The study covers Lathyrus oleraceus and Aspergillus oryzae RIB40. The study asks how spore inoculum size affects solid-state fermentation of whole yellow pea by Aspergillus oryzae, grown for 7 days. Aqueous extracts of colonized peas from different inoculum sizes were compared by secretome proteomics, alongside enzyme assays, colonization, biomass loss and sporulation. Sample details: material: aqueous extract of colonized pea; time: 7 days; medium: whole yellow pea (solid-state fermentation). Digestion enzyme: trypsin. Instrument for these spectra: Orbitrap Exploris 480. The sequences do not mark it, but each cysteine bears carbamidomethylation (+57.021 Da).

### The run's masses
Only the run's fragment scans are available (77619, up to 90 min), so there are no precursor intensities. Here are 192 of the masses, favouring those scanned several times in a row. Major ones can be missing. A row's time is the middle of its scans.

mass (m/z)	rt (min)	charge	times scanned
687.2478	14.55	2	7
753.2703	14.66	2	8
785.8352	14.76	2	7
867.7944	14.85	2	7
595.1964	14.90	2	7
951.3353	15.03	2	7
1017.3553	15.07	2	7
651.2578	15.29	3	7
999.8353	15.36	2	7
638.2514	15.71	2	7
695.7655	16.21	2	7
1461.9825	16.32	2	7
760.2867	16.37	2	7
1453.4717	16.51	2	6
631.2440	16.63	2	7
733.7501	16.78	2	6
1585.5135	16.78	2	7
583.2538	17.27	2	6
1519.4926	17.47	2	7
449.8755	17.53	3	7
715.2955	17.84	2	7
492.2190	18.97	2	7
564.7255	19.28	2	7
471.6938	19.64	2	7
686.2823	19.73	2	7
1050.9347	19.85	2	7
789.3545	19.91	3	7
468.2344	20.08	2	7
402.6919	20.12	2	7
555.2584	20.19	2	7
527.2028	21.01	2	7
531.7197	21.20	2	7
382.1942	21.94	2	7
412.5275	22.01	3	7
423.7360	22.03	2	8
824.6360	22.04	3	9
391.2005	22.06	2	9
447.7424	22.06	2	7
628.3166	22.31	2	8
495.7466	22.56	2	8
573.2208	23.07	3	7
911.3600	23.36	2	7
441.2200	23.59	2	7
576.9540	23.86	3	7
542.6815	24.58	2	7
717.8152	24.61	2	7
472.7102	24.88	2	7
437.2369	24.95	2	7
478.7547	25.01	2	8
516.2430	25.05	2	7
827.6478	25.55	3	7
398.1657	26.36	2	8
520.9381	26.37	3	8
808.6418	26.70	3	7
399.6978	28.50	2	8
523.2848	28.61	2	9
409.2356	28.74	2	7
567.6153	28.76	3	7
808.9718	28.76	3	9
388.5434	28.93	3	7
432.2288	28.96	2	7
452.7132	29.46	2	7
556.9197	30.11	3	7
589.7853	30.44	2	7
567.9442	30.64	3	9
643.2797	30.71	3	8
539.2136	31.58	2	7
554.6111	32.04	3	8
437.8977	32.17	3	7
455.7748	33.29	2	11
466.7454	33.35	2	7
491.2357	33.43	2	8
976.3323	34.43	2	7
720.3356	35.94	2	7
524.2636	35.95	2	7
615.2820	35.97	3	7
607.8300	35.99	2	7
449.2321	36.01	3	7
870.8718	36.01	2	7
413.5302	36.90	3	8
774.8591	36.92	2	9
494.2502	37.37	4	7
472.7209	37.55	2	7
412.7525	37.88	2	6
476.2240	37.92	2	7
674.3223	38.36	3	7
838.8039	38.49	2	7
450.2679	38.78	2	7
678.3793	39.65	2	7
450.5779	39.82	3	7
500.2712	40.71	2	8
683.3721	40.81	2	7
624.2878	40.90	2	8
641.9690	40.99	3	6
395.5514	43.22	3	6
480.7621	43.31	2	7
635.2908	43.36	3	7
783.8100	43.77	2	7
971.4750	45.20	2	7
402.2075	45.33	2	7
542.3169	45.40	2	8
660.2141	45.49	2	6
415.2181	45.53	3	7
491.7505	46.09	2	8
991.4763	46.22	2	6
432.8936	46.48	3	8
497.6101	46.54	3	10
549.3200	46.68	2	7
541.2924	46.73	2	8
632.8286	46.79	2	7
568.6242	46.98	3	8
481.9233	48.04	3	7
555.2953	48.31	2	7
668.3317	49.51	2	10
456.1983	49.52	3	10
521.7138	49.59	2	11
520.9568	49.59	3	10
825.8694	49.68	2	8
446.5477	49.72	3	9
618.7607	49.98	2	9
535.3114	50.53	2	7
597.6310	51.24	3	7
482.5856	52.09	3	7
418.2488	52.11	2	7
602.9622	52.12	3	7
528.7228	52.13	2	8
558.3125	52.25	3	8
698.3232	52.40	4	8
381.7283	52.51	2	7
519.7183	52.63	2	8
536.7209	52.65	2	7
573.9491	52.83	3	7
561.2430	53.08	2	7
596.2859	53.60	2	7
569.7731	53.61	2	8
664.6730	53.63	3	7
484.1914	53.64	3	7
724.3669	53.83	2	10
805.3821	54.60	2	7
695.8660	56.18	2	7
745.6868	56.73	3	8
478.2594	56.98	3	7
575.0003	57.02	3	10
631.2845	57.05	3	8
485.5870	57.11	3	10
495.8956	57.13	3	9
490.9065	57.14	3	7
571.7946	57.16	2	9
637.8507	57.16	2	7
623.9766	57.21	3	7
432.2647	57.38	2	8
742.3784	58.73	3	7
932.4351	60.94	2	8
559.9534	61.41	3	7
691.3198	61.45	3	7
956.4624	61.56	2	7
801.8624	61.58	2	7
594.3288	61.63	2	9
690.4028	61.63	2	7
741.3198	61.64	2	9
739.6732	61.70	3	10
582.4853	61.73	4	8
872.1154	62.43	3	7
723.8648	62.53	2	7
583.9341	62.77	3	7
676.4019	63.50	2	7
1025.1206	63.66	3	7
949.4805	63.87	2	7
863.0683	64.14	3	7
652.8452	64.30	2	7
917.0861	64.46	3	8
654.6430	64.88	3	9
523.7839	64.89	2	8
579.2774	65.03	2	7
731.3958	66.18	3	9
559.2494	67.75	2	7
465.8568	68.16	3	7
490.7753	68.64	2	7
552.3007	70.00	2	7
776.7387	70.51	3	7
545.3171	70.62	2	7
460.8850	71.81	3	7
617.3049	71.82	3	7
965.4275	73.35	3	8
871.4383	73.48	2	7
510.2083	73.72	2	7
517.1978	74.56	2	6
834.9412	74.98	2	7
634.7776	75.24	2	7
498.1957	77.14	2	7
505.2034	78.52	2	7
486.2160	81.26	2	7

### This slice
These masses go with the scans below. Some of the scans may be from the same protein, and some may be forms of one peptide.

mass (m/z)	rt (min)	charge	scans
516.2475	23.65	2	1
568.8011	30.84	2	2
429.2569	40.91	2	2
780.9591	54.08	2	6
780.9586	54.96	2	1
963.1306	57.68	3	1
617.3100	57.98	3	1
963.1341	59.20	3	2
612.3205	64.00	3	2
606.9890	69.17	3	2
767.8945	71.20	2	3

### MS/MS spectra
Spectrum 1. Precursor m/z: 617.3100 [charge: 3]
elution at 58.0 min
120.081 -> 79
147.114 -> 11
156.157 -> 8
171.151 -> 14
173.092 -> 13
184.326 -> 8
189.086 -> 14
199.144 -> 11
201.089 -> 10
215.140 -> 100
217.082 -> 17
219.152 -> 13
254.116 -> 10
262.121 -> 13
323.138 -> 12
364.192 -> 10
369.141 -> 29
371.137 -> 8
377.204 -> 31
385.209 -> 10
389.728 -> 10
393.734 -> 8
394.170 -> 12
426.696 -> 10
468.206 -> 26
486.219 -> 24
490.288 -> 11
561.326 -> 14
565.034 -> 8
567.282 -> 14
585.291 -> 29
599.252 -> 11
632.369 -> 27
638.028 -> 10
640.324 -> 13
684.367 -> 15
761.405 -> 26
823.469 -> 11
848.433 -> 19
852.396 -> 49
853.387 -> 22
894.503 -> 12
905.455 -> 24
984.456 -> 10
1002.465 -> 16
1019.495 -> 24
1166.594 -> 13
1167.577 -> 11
Ions assigned:
147.11 → y1 +K
377.20 → y3 +TE
490.29 → y4 +L
561.33 → y5 +A
632.37 → y6 +A
761.41 → y7 +E
848.43 → y8 +S
905.46 → y9 +G
1019.50 → y10 +N
201.09 → b2 +EA
486.22 → b5 +ADV
585.29 → b6 +V
684.37 → b7 +V
1002.47 → y10-NH3
254.12 → b3-H2O
369.14 → b4-H2O
468.21 → b5-H2O
567.28 → b6-H2O
173.09 → a2
171.15 → int(VV-CO)
189.09 → int(SE-CO)
199.14 → int(VV)
215.14 → int(LT)
217.08 → int(SE)
262.12 → int(FN)
385.21 → int(ADVV)
120.08 → immonium F
Top candidate: EAADVVVFNGSEAALTEK
Confidence: 99%
Protein: Copper-containing nitrite reductase (AO090012000170, Q2UDH5)

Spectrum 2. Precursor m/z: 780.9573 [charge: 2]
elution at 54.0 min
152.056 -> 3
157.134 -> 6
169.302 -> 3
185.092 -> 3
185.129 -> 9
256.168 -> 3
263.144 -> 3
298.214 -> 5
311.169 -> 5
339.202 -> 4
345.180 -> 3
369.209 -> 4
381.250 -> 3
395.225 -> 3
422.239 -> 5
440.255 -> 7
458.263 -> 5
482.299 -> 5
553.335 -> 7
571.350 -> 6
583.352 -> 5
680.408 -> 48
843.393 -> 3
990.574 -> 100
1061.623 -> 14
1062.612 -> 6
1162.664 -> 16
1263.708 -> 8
Ions assigned:
583.35 → y5
680.41 → y6 +P
990.57 → y9 +PNV
1061.62 → y10 +A
1162.66 → y11 +T
1263.71 → y12 +T
185.13 → b2 +AI
298.21 → b3 +L
571.35 → b6 +TTA
381.25 → b4-H2O
482.30 → b5-H2O
553.34 → b6-H2O
157.13 → a2
Top candidate: AILTTAPNVPPPITR
Confidence: 99%
Protein: Copper-containing nitrite reductase (AO090012000170, Q2UDH5)

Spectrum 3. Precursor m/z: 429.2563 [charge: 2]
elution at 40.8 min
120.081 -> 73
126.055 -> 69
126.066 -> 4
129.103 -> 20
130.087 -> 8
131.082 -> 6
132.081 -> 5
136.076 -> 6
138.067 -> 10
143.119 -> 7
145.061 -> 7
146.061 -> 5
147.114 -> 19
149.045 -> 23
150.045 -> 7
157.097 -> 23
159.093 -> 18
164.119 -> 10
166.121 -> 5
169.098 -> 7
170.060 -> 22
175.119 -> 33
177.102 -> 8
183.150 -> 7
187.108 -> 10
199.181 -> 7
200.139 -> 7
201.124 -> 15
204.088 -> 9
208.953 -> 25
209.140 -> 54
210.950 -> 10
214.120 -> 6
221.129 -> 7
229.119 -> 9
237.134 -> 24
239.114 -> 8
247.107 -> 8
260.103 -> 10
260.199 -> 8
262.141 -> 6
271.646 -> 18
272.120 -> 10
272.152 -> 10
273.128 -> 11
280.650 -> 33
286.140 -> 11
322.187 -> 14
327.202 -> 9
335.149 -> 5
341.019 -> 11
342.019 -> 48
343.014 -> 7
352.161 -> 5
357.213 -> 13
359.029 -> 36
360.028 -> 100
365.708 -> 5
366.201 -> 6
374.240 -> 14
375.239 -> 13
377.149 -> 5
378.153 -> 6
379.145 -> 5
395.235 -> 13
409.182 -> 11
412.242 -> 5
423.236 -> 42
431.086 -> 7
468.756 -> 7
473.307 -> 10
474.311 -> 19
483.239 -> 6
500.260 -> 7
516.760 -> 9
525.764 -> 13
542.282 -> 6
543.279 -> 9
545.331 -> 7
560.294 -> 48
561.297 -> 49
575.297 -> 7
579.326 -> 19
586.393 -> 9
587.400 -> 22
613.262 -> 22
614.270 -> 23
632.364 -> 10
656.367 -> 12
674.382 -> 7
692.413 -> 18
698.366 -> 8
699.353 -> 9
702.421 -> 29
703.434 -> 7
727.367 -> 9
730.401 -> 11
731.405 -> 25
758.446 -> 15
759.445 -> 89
Ions assigned:
147.11 → y1 +K
260.20 → y2 +L
374.24 → y3 +N
473.31 → y4 +V
586.39 → y5 +I
758.45 → y7 +GD
157.10 → b2 +VG
272.12 → b3 +D
130.09 → y1-NH3
357.21 → y3-NH3
129.10 → a2
Top candidate: VGDIVNLK
Confidence: 90%
Protein: Copper-containing nitrite reductase (AO090012000170, Q2UDH5)
Another precursor seems to contribute: HVDGFGIHTFR, charge 3, m/z 429.22; its peaks: y1 175.12, b2 237.13, y2 322.19, b3 352.16, b4 409.18, y3 423.24, y4 560.29, y6 730.40

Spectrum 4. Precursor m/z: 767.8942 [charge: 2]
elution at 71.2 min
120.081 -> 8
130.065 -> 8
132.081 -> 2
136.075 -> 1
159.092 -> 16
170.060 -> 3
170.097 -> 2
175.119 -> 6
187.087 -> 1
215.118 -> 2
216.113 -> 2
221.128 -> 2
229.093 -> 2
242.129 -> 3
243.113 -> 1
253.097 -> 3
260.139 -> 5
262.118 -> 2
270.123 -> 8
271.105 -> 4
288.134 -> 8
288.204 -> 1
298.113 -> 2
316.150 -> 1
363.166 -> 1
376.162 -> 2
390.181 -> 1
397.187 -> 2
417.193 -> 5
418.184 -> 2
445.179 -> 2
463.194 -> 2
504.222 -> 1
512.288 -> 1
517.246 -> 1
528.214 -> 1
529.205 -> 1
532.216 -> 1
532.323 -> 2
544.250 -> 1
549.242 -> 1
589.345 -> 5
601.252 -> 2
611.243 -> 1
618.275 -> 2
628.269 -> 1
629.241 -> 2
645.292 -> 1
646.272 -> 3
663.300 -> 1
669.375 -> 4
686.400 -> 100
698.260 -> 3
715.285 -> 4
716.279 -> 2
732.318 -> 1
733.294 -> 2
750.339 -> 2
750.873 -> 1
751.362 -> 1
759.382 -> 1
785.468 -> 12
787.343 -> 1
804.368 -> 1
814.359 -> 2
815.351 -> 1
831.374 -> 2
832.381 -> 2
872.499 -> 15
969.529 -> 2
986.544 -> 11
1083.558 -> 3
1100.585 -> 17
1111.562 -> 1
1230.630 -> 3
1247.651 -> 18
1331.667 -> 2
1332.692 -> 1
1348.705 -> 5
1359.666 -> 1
Ions assigned:
175.12 → y1 +R
288.20 → y2 +I
532.32 → y4 +PF
589.35 → y5 +G
686.40 → y6 +P
785.47 → y7 +V
872.50 → y8 +S
986.54 → y9 +N
1100.59 → y10 +N
1247.65 → y11 +F
1348.71 → y12 +T
288.13 → b2 +WT
549.24 → b4 +FN
669.38 → y6-NH3
1083.56 → y10-NH3
1230.63 → y11-NH3
1331.67 → y12-NH3
270.12 → b2-H2O
417.19 → b3-H2O
532.22 → b4-NH3
732.32 → b6-H2O
733.29 → b6-NH3
831.37 → b7-H2O
260.14 → a2
759.38 → p-NH3++
229.09 → int(NN)
262.12 → int(FN)
363.17 → int(TFN)
376.16 → int(FNN)
463.19 → int(FNNS)
512.29 → int(PGPFI)
120.08 → immonium F
159.09 → immonium W
Top candidate: WTFNNSVPGPFIR
Confidence: 99%
Protein: Copper-containing nitrite reductase (AO090012000170, Q2UDH5)

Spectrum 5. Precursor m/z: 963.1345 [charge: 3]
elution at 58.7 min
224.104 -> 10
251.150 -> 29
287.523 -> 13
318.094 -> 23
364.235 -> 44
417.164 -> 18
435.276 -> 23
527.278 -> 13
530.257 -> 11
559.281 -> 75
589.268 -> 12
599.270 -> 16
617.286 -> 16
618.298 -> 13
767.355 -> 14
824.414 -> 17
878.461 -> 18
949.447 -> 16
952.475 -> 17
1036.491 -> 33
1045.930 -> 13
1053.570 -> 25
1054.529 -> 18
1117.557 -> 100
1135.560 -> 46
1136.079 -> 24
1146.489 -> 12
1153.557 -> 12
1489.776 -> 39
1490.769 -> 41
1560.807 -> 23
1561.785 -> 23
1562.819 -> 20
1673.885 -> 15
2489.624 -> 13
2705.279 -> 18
Ions assigned:
1117.56 → y11
559.28 → y11++
1135.56 → y22++
318.09 → b3 +DSD
417.16 → b4 +V
617.29 → b6 +LS
599.27 → b6-H2O
Top candidate: DSDVLSPPGQCVQTVSVPPGGSTIVDM(+15.99)K selected as M+1
Confidence: 45%
Competing matches: DSDVLSPPGQCVQTVSVPP(+15.99)GGSTIVDMK selected as M+1 (10%)
Same sequence; the site is what is uncertain.
Protein: Copper-containing nitrite reductase (AO090012000170, Q2UDH5), if the peptide is right

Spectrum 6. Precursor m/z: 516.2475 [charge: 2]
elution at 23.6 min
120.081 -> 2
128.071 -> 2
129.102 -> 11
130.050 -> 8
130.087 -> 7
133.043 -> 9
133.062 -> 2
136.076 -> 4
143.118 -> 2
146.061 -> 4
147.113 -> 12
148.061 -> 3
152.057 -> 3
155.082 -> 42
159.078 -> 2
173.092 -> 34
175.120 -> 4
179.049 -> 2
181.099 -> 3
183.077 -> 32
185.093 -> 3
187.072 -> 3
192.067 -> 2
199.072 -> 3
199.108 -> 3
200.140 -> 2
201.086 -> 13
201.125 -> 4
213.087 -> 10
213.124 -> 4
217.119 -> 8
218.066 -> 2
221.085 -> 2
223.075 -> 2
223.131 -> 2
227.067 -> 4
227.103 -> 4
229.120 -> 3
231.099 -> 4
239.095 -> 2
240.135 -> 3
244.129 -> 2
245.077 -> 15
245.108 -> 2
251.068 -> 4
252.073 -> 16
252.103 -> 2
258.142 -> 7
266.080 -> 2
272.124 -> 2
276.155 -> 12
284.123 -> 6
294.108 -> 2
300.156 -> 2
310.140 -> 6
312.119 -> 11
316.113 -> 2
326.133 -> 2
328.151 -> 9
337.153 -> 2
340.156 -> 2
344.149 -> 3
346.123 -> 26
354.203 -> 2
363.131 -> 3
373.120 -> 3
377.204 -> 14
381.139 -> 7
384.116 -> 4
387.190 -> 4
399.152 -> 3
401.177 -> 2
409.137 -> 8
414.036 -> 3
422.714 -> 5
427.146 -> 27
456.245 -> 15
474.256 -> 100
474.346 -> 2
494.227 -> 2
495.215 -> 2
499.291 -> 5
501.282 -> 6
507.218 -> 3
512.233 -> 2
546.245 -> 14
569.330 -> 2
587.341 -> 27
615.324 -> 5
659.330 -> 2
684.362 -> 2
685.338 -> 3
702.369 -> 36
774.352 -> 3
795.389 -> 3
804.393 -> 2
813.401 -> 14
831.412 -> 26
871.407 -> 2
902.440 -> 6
Ions assigned:
147.11 → y1 +K
276.16 → y2 +E
377.20 → y3 +T
474.26 → y4 +P
587.34 → y5 +L
702.37 → y6 +D
831.41 → y7 +E
902.44 → y8 +A
201.09 → b2 +EA
129.10 → y1-H2O
130.09 → y1-NH3
258.14 → y2-H2O
456.25 → y4-H2O
229.12 → y4-NH3++
569.33 → y5-H2O
684.36 → y6-H2O
685.34 → y6-NH3
813.40 → y7-H2O
183.08 → b2-H2O
312.12 → b3-H2O
427.15 → b4-H2O
173.09 → a2
181.10 → int(PT-H2O)
199.11 → int(PT)
213.09 → int(TE-H2O)
227.07 → int(ED-H2O)
231.10 → int(TE)
245.08 → int(ED)
310.14 → int(PTE-H2O)
316.11 → int(AED)
328.15 → int(PTE)
Top candidate: EAEDLPTEK
Confidence: 99%
Protein: Copper-containing nitrite reductase (AO090012000170, Q2UDH5)

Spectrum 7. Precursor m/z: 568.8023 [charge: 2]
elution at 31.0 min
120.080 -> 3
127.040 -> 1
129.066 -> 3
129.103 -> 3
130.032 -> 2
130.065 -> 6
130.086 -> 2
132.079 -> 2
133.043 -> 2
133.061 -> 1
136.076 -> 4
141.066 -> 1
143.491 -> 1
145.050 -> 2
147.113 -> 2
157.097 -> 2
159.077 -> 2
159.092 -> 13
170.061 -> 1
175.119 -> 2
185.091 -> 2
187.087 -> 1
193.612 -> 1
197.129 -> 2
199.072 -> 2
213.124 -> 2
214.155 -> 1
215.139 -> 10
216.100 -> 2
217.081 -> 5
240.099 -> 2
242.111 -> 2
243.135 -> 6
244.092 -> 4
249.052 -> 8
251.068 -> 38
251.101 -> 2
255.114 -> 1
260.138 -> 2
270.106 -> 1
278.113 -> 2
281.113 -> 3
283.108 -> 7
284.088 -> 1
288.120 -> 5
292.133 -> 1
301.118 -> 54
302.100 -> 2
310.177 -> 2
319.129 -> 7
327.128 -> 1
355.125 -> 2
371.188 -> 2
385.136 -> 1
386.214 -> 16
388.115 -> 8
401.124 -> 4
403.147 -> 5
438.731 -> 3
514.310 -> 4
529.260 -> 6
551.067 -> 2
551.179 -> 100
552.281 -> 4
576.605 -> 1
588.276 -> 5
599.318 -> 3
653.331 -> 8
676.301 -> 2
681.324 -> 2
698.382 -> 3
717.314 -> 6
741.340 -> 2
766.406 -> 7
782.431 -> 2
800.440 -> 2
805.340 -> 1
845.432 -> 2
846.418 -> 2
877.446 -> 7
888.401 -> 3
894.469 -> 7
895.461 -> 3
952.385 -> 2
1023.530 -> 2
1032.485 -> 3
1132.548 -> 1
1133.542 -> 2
Ions assigned:
147.11 → y1 +K
310.18 → y2 +Y
552.28 → y4 +NQ
653.33 → y5 +T
766.41 → y6 +L
894.47 → y7 +Q
1023.53 → y8 +E
243.14 → b2 +LE
371.19 → b3 +Q
129.10 → y1-H2O
130.09 → y1-NH3
877.45 → y7-NH3
438.73 → y7-H2O++
215.14 → a2
136.08 → immonium Y
Top candidate: LEQLTNQYK
Confidence: 90%
Protein: Copper-containing nitrite reductase (AO090012000170, Q2UDH5)

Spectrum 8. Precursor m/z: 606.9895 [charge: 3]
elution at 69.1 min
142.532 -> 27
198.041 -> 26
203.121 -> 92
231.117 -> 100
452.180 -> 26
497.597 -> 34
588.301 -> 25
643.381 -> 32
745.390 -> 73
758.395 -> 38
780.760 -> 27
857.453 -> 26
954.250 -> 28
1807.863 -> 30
Ions assigned:
758.40 → y6
857.45 → y7 +V
745.39 → y13++
231.12 → b2 +MV
203.12 → a2
Top candidate: MVVPGTYTIVDHAIFR
Confidence: 90%
Protein: Copper-containing nitrite reductase (AO090012000170, Q2UDH5)

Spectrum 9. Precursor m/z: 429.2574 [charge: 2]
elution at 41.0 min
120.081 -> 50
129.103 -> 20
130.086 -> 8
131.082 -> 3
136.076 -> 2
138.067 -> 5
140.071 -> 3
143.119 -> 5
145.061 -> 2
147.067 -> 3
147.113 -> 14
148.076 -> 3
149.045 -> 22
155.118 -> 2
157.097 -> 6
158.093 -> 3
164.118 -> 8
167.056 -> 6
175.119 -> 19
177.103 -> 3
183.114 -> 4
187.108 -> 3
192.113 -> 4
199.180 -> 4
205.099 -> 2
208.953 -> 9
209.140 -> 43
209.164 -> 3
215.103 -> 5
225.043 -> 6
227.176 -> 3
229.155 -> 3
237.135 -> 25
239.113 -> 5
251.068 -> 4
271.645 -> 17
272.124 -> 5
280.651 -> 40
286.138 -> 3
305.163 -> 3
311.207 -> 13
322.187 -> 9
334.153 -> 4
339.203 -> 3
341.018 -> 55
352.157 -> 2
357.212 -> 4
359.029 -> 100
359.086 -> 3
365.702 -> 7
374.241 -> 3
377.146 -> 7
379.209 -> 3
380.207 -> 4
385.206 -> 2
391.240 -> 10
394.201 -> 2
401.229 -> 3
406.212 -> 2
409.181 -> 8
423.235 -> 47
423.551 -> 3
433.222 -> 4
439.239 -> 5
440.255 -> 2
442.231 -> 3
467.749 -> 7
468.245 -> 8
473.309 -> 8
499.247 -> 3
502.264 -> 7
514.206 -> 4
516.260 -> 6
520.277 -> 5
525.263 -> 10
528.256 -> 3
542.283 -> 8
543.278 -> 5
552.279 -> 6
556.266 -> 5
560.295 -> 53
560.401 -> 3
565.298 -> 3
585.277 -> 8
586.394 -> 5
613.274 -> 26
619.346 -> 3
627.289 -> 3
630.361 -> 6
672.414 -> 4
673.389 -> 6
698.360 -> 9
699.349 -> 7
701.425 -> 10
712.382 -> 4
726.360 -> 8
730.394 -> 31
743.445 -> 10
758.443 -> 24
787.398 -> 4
The same precursor as scan 3 and at about the same time. Shared peaks include that scan's b2, b3, y1, y3, y4, y5 and y7.
Ions assigned:
147.11 → y1 +K
374.24 → y3 +NL
473.31 → y4 +V
586.39 → y5 +I
701.43 → y6 +D
758.44 → y7 +G
157.10 → b2 +VG
272.12 → b3 +D
385.21 → b4 +I
130.09 → y1-NH3
357.21 → y3-NH3
129.10 → a2
Top candidate: VGDIVNLK
Confidence: 90%
Protein: Copper-containing nitrite reductase (AO090012000170, Q2UDH5)
Another precursor seems to contribute: HVDGFGIHTFR, charge 3, m/z 429.22; its peaks: y1 175.12, b2 237.14, y2 322.19, b4 409.18, y3 423.24, y4 560.30, b6 613.27, b7 726.36

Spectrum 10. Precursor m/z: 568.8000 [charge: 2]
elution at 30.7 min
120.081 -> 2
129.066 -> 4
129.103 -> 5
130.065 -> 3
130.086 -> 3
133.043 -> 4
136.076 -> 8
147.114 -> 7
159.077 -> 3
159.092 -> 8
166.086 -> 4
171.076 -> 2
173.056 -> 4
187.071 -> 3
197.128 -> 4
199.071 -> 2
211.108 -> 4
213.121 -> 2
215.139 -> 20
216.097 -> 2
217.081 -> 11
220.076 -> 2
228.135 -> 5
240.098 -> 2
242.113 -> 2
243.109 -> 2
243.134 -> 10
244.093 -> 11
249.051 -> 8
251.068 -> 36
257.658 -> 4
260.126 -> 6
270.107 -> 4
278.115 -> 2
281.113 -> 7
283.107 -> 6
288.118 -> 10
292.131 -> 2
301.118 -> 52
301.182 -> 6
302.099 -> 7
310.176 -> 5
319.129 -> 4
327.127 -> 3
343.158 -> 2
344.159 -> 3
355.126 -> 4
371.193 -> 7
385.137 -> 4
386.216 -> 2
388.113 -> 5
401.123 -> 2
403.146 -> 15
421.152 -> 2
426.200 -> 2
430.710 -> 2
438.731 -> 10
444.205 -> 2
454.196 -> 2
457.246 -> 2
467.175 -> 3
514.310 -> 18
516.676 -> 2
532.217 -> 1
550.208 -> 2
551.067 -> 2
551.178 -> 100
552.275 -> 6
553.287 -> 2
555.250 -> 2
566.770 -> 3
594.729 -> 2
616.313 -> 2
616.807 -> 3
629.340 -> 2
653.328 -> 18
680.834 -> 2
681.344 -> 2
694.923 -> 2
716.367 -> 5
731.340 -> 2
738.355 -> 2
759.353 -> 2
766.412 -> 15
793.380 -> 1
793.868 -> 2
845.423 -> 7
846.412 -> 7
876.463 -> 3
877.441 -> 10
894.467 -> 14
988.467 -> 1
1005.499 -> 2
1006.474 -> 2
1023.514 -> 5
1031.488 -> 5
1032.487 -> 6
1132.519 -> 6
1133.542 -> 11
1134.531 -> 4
Same precursor as scan 7 and at about the same time. Recurring here: that scan's b3, y1, y2, y4, y5, y6, y7 and y8.
Ions assigned:
147.11 → y1 +K
310.18 → y2 +Y
552.28 → y4 +NQ
653.33 → y5 +T
766.41 → y6 +L
894.47 → y7 +Q
1023.51 → y8 +E
243.13 → b2 +LE
371.19 → b3 +Q
129.10 → y1-H2O
130.09 → y1-NH3
876.46 → y7-H2O
877.44 → y7-NH3
438.73 → y7-H2O++
1005.50 → y8-H2O
215.14 → a2
344.16 → int(TNQ)
136.08 → immonium Y
Top candidate: LEQLTNQYK
Confidence: 99%
Protein: Copper-containing nitrite reductase (AO090012000170, Q2UDH5)

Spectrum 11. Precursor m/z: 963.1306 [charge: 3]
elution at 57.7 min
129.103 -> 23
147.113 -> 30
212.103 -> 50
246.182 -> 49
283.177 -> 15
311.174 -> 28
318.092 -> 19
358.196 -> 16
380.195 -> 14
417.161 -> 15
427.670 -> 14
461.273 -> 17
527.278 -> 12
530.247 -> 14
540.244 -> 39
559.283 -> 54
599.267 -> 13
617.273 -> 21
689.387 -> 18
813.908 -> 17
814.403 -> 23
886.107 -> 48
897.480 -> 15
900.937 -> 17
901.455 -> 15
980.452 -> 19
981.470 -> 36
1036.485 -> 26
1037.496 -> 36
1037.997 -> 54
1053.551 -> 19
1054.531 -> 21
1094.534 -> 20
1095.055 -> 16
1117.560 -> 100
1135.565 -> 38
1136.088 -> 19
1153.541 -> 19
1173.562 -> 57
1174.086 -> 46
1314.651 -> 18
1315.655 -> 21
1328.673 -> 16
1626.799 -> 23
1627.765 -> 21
Ions assigned:
147.11 → y1 +K
1117.56 → y11
559.28 → y11++
1135.57 → y22++
318.09 → b3 +DSD
417.16 → b4 +V
530.25 → b5 +L
617.27 → b6 +S
129.10 → y1-H2O
599.27 → b6-H2O
212.10 → int(PGG)
380.20 → int(PPGQ)
Top candidate: DSDVLSPPGQCVQTVSVPPGGSTIVDM(+15.99)K selected as M+1
Confidence: 40%
Competing matches: DSDVLSPPGQCVQTVSVPP(+15.99)GGSTIVDMK selected as M+1 (15%)
Same sequence; the site is what is uncertain.
Protein: Copper-containing nitrite reductase (AO090012000170, Q2UDH5), if the peptide is right

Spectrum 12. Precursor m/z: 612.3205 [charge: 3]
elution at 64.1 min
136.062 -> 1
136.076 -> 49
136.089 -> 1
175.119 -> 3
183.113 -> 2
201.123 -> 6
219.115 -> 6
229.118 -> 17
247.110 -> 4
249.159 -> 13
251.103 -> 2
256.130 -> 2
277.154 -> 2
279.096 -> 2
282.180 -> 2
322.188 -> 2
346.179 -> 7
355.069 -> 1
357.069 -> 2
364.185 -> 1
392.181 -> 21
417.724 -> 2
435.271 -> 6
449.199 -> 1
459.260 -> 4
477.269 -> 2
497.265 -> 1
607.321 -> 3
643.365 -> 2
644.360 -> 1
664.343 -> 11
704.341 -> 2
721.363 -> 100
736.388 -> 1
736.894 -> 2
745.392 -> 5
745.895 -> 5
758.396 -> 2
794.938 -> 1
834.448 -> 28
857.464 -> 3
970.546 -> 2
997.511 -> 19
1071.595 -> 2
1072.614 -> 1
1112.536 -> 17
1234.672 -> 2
Against scan 8, the neutral mass is about 15.99 Da heavier. Shared peaks include that scan's y6, y7 and y13++. Shifted by that mass: that scan's b2 to 247.11.
Ions assigned:
175.12 → y1 +R
322.19 → y2 +F
435.27 → y3 +I
643.37 → y5 +HA
758.40 → y6 +D
857.46 → y7 +V
970.55 → y8 +I
1071.60 → y9 +T
745.39 → y13++
497.27 → y13+++
247.11 → b2 +M(+15.99)V
346.18 → b3 +V
477.27 → y8-NH3++
736.39 → y13-H2O++
183.11 → b2-CH4SO
282.18 → b3-CH4SO
219.12 → a2
256.13 → int(PGT)
136.08 → immonium Y
736.89 → y13-H2O++ 13C
745.90 → y13++ 13C
Top candidate: M(+15.99)VVPGTYTIVDHAIFR
Confidence: 99%
Protein: Copper-containing nitrite reductase (AO090012000170, Q2UDH5)
Another precursor seems to contribute: IDYIGGGDLFR, charge 2, m/z 613.31; its peaks: b2 229.12, b3 392.18, y5 607.32, y6 664.34, y7 721.36, y8 834.45, y9 997.51, y10 1112.54

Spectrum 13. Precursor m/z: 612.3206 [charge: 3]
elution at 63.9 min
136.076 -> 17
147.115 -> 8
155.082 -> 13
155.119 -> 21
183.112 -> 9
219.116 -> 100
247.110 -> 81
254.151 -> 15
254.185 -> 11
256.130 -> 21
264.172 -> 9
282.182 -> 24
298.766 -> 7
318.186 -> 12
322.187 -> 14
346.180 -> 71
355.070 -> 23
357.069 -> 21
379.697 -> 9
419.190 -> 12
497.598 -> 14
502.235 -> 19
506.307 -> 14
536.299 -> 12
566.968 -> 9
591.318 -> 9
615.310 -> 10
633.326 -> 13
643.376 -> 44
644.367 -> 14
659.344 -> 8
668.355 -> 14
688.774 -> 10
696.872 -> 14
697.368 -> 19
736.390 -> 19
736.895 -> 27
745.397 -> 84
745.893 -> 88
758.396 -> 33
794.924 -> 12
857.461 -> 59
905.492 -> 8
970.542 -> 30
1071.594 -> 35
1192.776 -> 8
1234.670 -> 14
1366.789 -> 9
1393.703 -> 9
The same precursor as scan 12 and at about the same time. The peaks in common include scan 12's b3, y2, y5, y6, y7, y8, y9 and y13++.
Ions assigned:
322.19 → y2 +FR
506.31 → y4 +AI
643.38 → y5 +H
758.40 → y6 +D
379.70 → y6++
857.46 → y7 +V
970.54 → y8 +I
1071.59 → y9 +T
536.30 → y9++
1234.67 → y10 +Y
668.36 → y11++ +T
696.87 → y12++ +G
745.40 → y13++ +P
794.92 → y14++ +V
247.11 → b2 +M(+15.99)V
346.18 → b3 +V
659.34 → y11-H2O++
736.39 → y13-H2O++
183.11 → b2-CH4SO
282.18 → b3-CH4SO
219.12 → a2
318.19 → a3
155.08 → int(PG)
254.15 → int(VPG)
256.13 → int(PGT)
419.19 → int(PGTY)
633.33 → int(PGTYTI)
136.08 → immonium Y
697.37 → y12++ 13C
736.90 → y13-H2O++ 13C
745.89 → y13++ 13C
Top candidate: M(+15.99)VVPGTYTIVDHAIFR
Confidence: 99%
Protein: Copper-containing nitrite reductase (AO090012000170, Q2UDH5)

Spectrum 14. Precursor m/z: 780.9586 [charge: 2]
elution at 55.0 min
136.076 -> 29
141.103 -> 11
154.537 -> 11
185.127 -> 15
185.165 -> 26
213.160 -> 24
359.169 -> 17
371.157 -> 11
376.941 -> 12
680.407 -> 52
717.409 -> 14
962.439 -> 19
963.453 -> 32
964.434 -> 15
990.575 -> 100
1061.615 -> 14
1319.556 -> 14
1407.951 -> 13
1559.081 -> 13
The same precursor as scan 2. The peaks in common include scan 2's b2, y6, y9 and y10.
Ions assigned:
680.41 → y6
990.58 → y9 +PNV
1061.62 → y10 +A
185.13 → b2 +AI
Top candidate: AILTTAPNVPPPITR
Confidence: 90%
Protein: Copper-containing nitrite reductase (AO090012000170, Q2UDH5)

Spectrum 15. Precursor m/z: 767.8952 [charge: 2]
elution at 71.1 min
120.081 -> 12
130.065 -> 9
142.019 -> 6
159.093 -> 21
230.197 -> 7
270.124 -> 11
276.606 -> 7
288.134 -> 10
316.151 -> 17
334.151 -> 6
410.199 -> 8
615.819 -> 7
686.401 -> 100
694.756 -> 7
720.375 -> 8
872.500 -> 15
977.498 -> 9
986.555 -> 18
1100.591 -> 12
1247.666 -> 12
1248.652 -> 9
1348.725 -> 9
The same precursor as scan 4 and at about the same time. Shared peaks include that scan's b2, y6, y8, y9, y10, y11 and y12.
Ions assigned:
686.40 → y6
872.50 → y8 +SV
986.56 → y9 +N
1100.59 → y10 +N
1247.67 → y11 +F
1348.73 → y12 +T
288.13 → b2 +WT
615.82 → y11-NH3++
270.12 → b2-H2O
120.08 → immonium F
159.09 → immonium W
Top candidate: WTFNNSVPGPFIR
Confidence: 99%
Protein: Copper-containing nitrite reductase (AO090012000170, Q2UDH5)

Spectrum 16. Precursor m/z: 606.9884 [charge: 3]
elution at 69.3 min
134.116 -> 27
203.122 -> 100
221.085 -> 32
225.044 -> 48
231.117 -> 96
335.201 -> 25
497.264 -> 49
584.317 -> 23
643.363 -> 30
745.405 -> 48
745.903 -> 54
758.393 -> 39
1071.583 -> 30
Same precursor as scan 8 and at about the same time. Shared peaks include scan 8's b2, y6 and y13++.
Ions assigned:
643.36 → y5
758.39 → y6 +D
1071.58 → y9 +TIV
745.41 → y13++
497.26 → y13+++
231.12 → b2 +MV
203.12 → a2
745.90 → y13++ 13C
Top candidate: MVVPGTYTIVDHAIFR
Confidence: 90%
Protein: Copper-containing nitrite reductase (AO090012000170, Q2UDH5)

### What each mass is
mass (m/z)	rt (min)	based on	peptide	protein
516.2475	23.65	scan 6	EAEDLPTEK	Copper-containing nitrite reductase (Q2UDH5)
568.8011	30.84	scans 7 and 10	LEQLTNQYK	Copper-containing nitrite reductase (Q2UDH5)
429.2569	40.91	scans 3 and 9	VGDIVNLK	Copper-containing nitrite reductase (Q2UDH5)
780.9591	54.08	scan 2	AILTTAPNVPPPITR	Copper-containing nitrite reductase (Q2UDH5)
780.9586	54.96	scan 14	AILTTAPNVPPPITR	Copper-containing nitrite reductase (Q2UDH5)
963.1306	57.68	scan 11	DSDVLSPPGQCVQTVSVPPGGSTIVDM(+15.99)K selected as M+1 (only a guess)	Copper-containing nitrite reductase (Q2UDH5), if the peptide is right
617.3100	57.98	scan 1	EAADVVVFNGSEAALTEK	Copper-containing nitrite reductase (Q2UDH5)
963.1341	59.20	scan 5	DSDVLSPPGQCVQTVSVPPGGSTIVDM(+15.99)K selected as M+1 (only a guess)	Copper-containing nitrite reductase (Q2UDH5), if the peptide is right
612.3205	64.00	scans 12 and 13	M(+15.99)VVPGTYTIVDHAIFR	Copper-containing nitrite reductase (Q2UDH5)
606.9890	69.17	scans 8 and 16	MVVPGTYTIVDHAIFR	Copper-containing nitrite reductase (Q2UDH5)
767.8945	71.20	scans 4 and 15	WTFNNSVPGPFIR	Copper-containing nitrite reductase (Q2UDH5)

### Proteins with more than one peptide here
- Scans 1, 2, 3, 4, 6, 7, 8, 9, 10, 12, 13, 14, 15 and 16: 7 peptides of Copper-containing nitrite reductase (AO090012000170, Q2UDH5). These scans cover residues 127-150, 166-174, 178-190, 193-200, 318-335 and 401-416 of its 559 residues. Scans 5 and 11 may belong here too.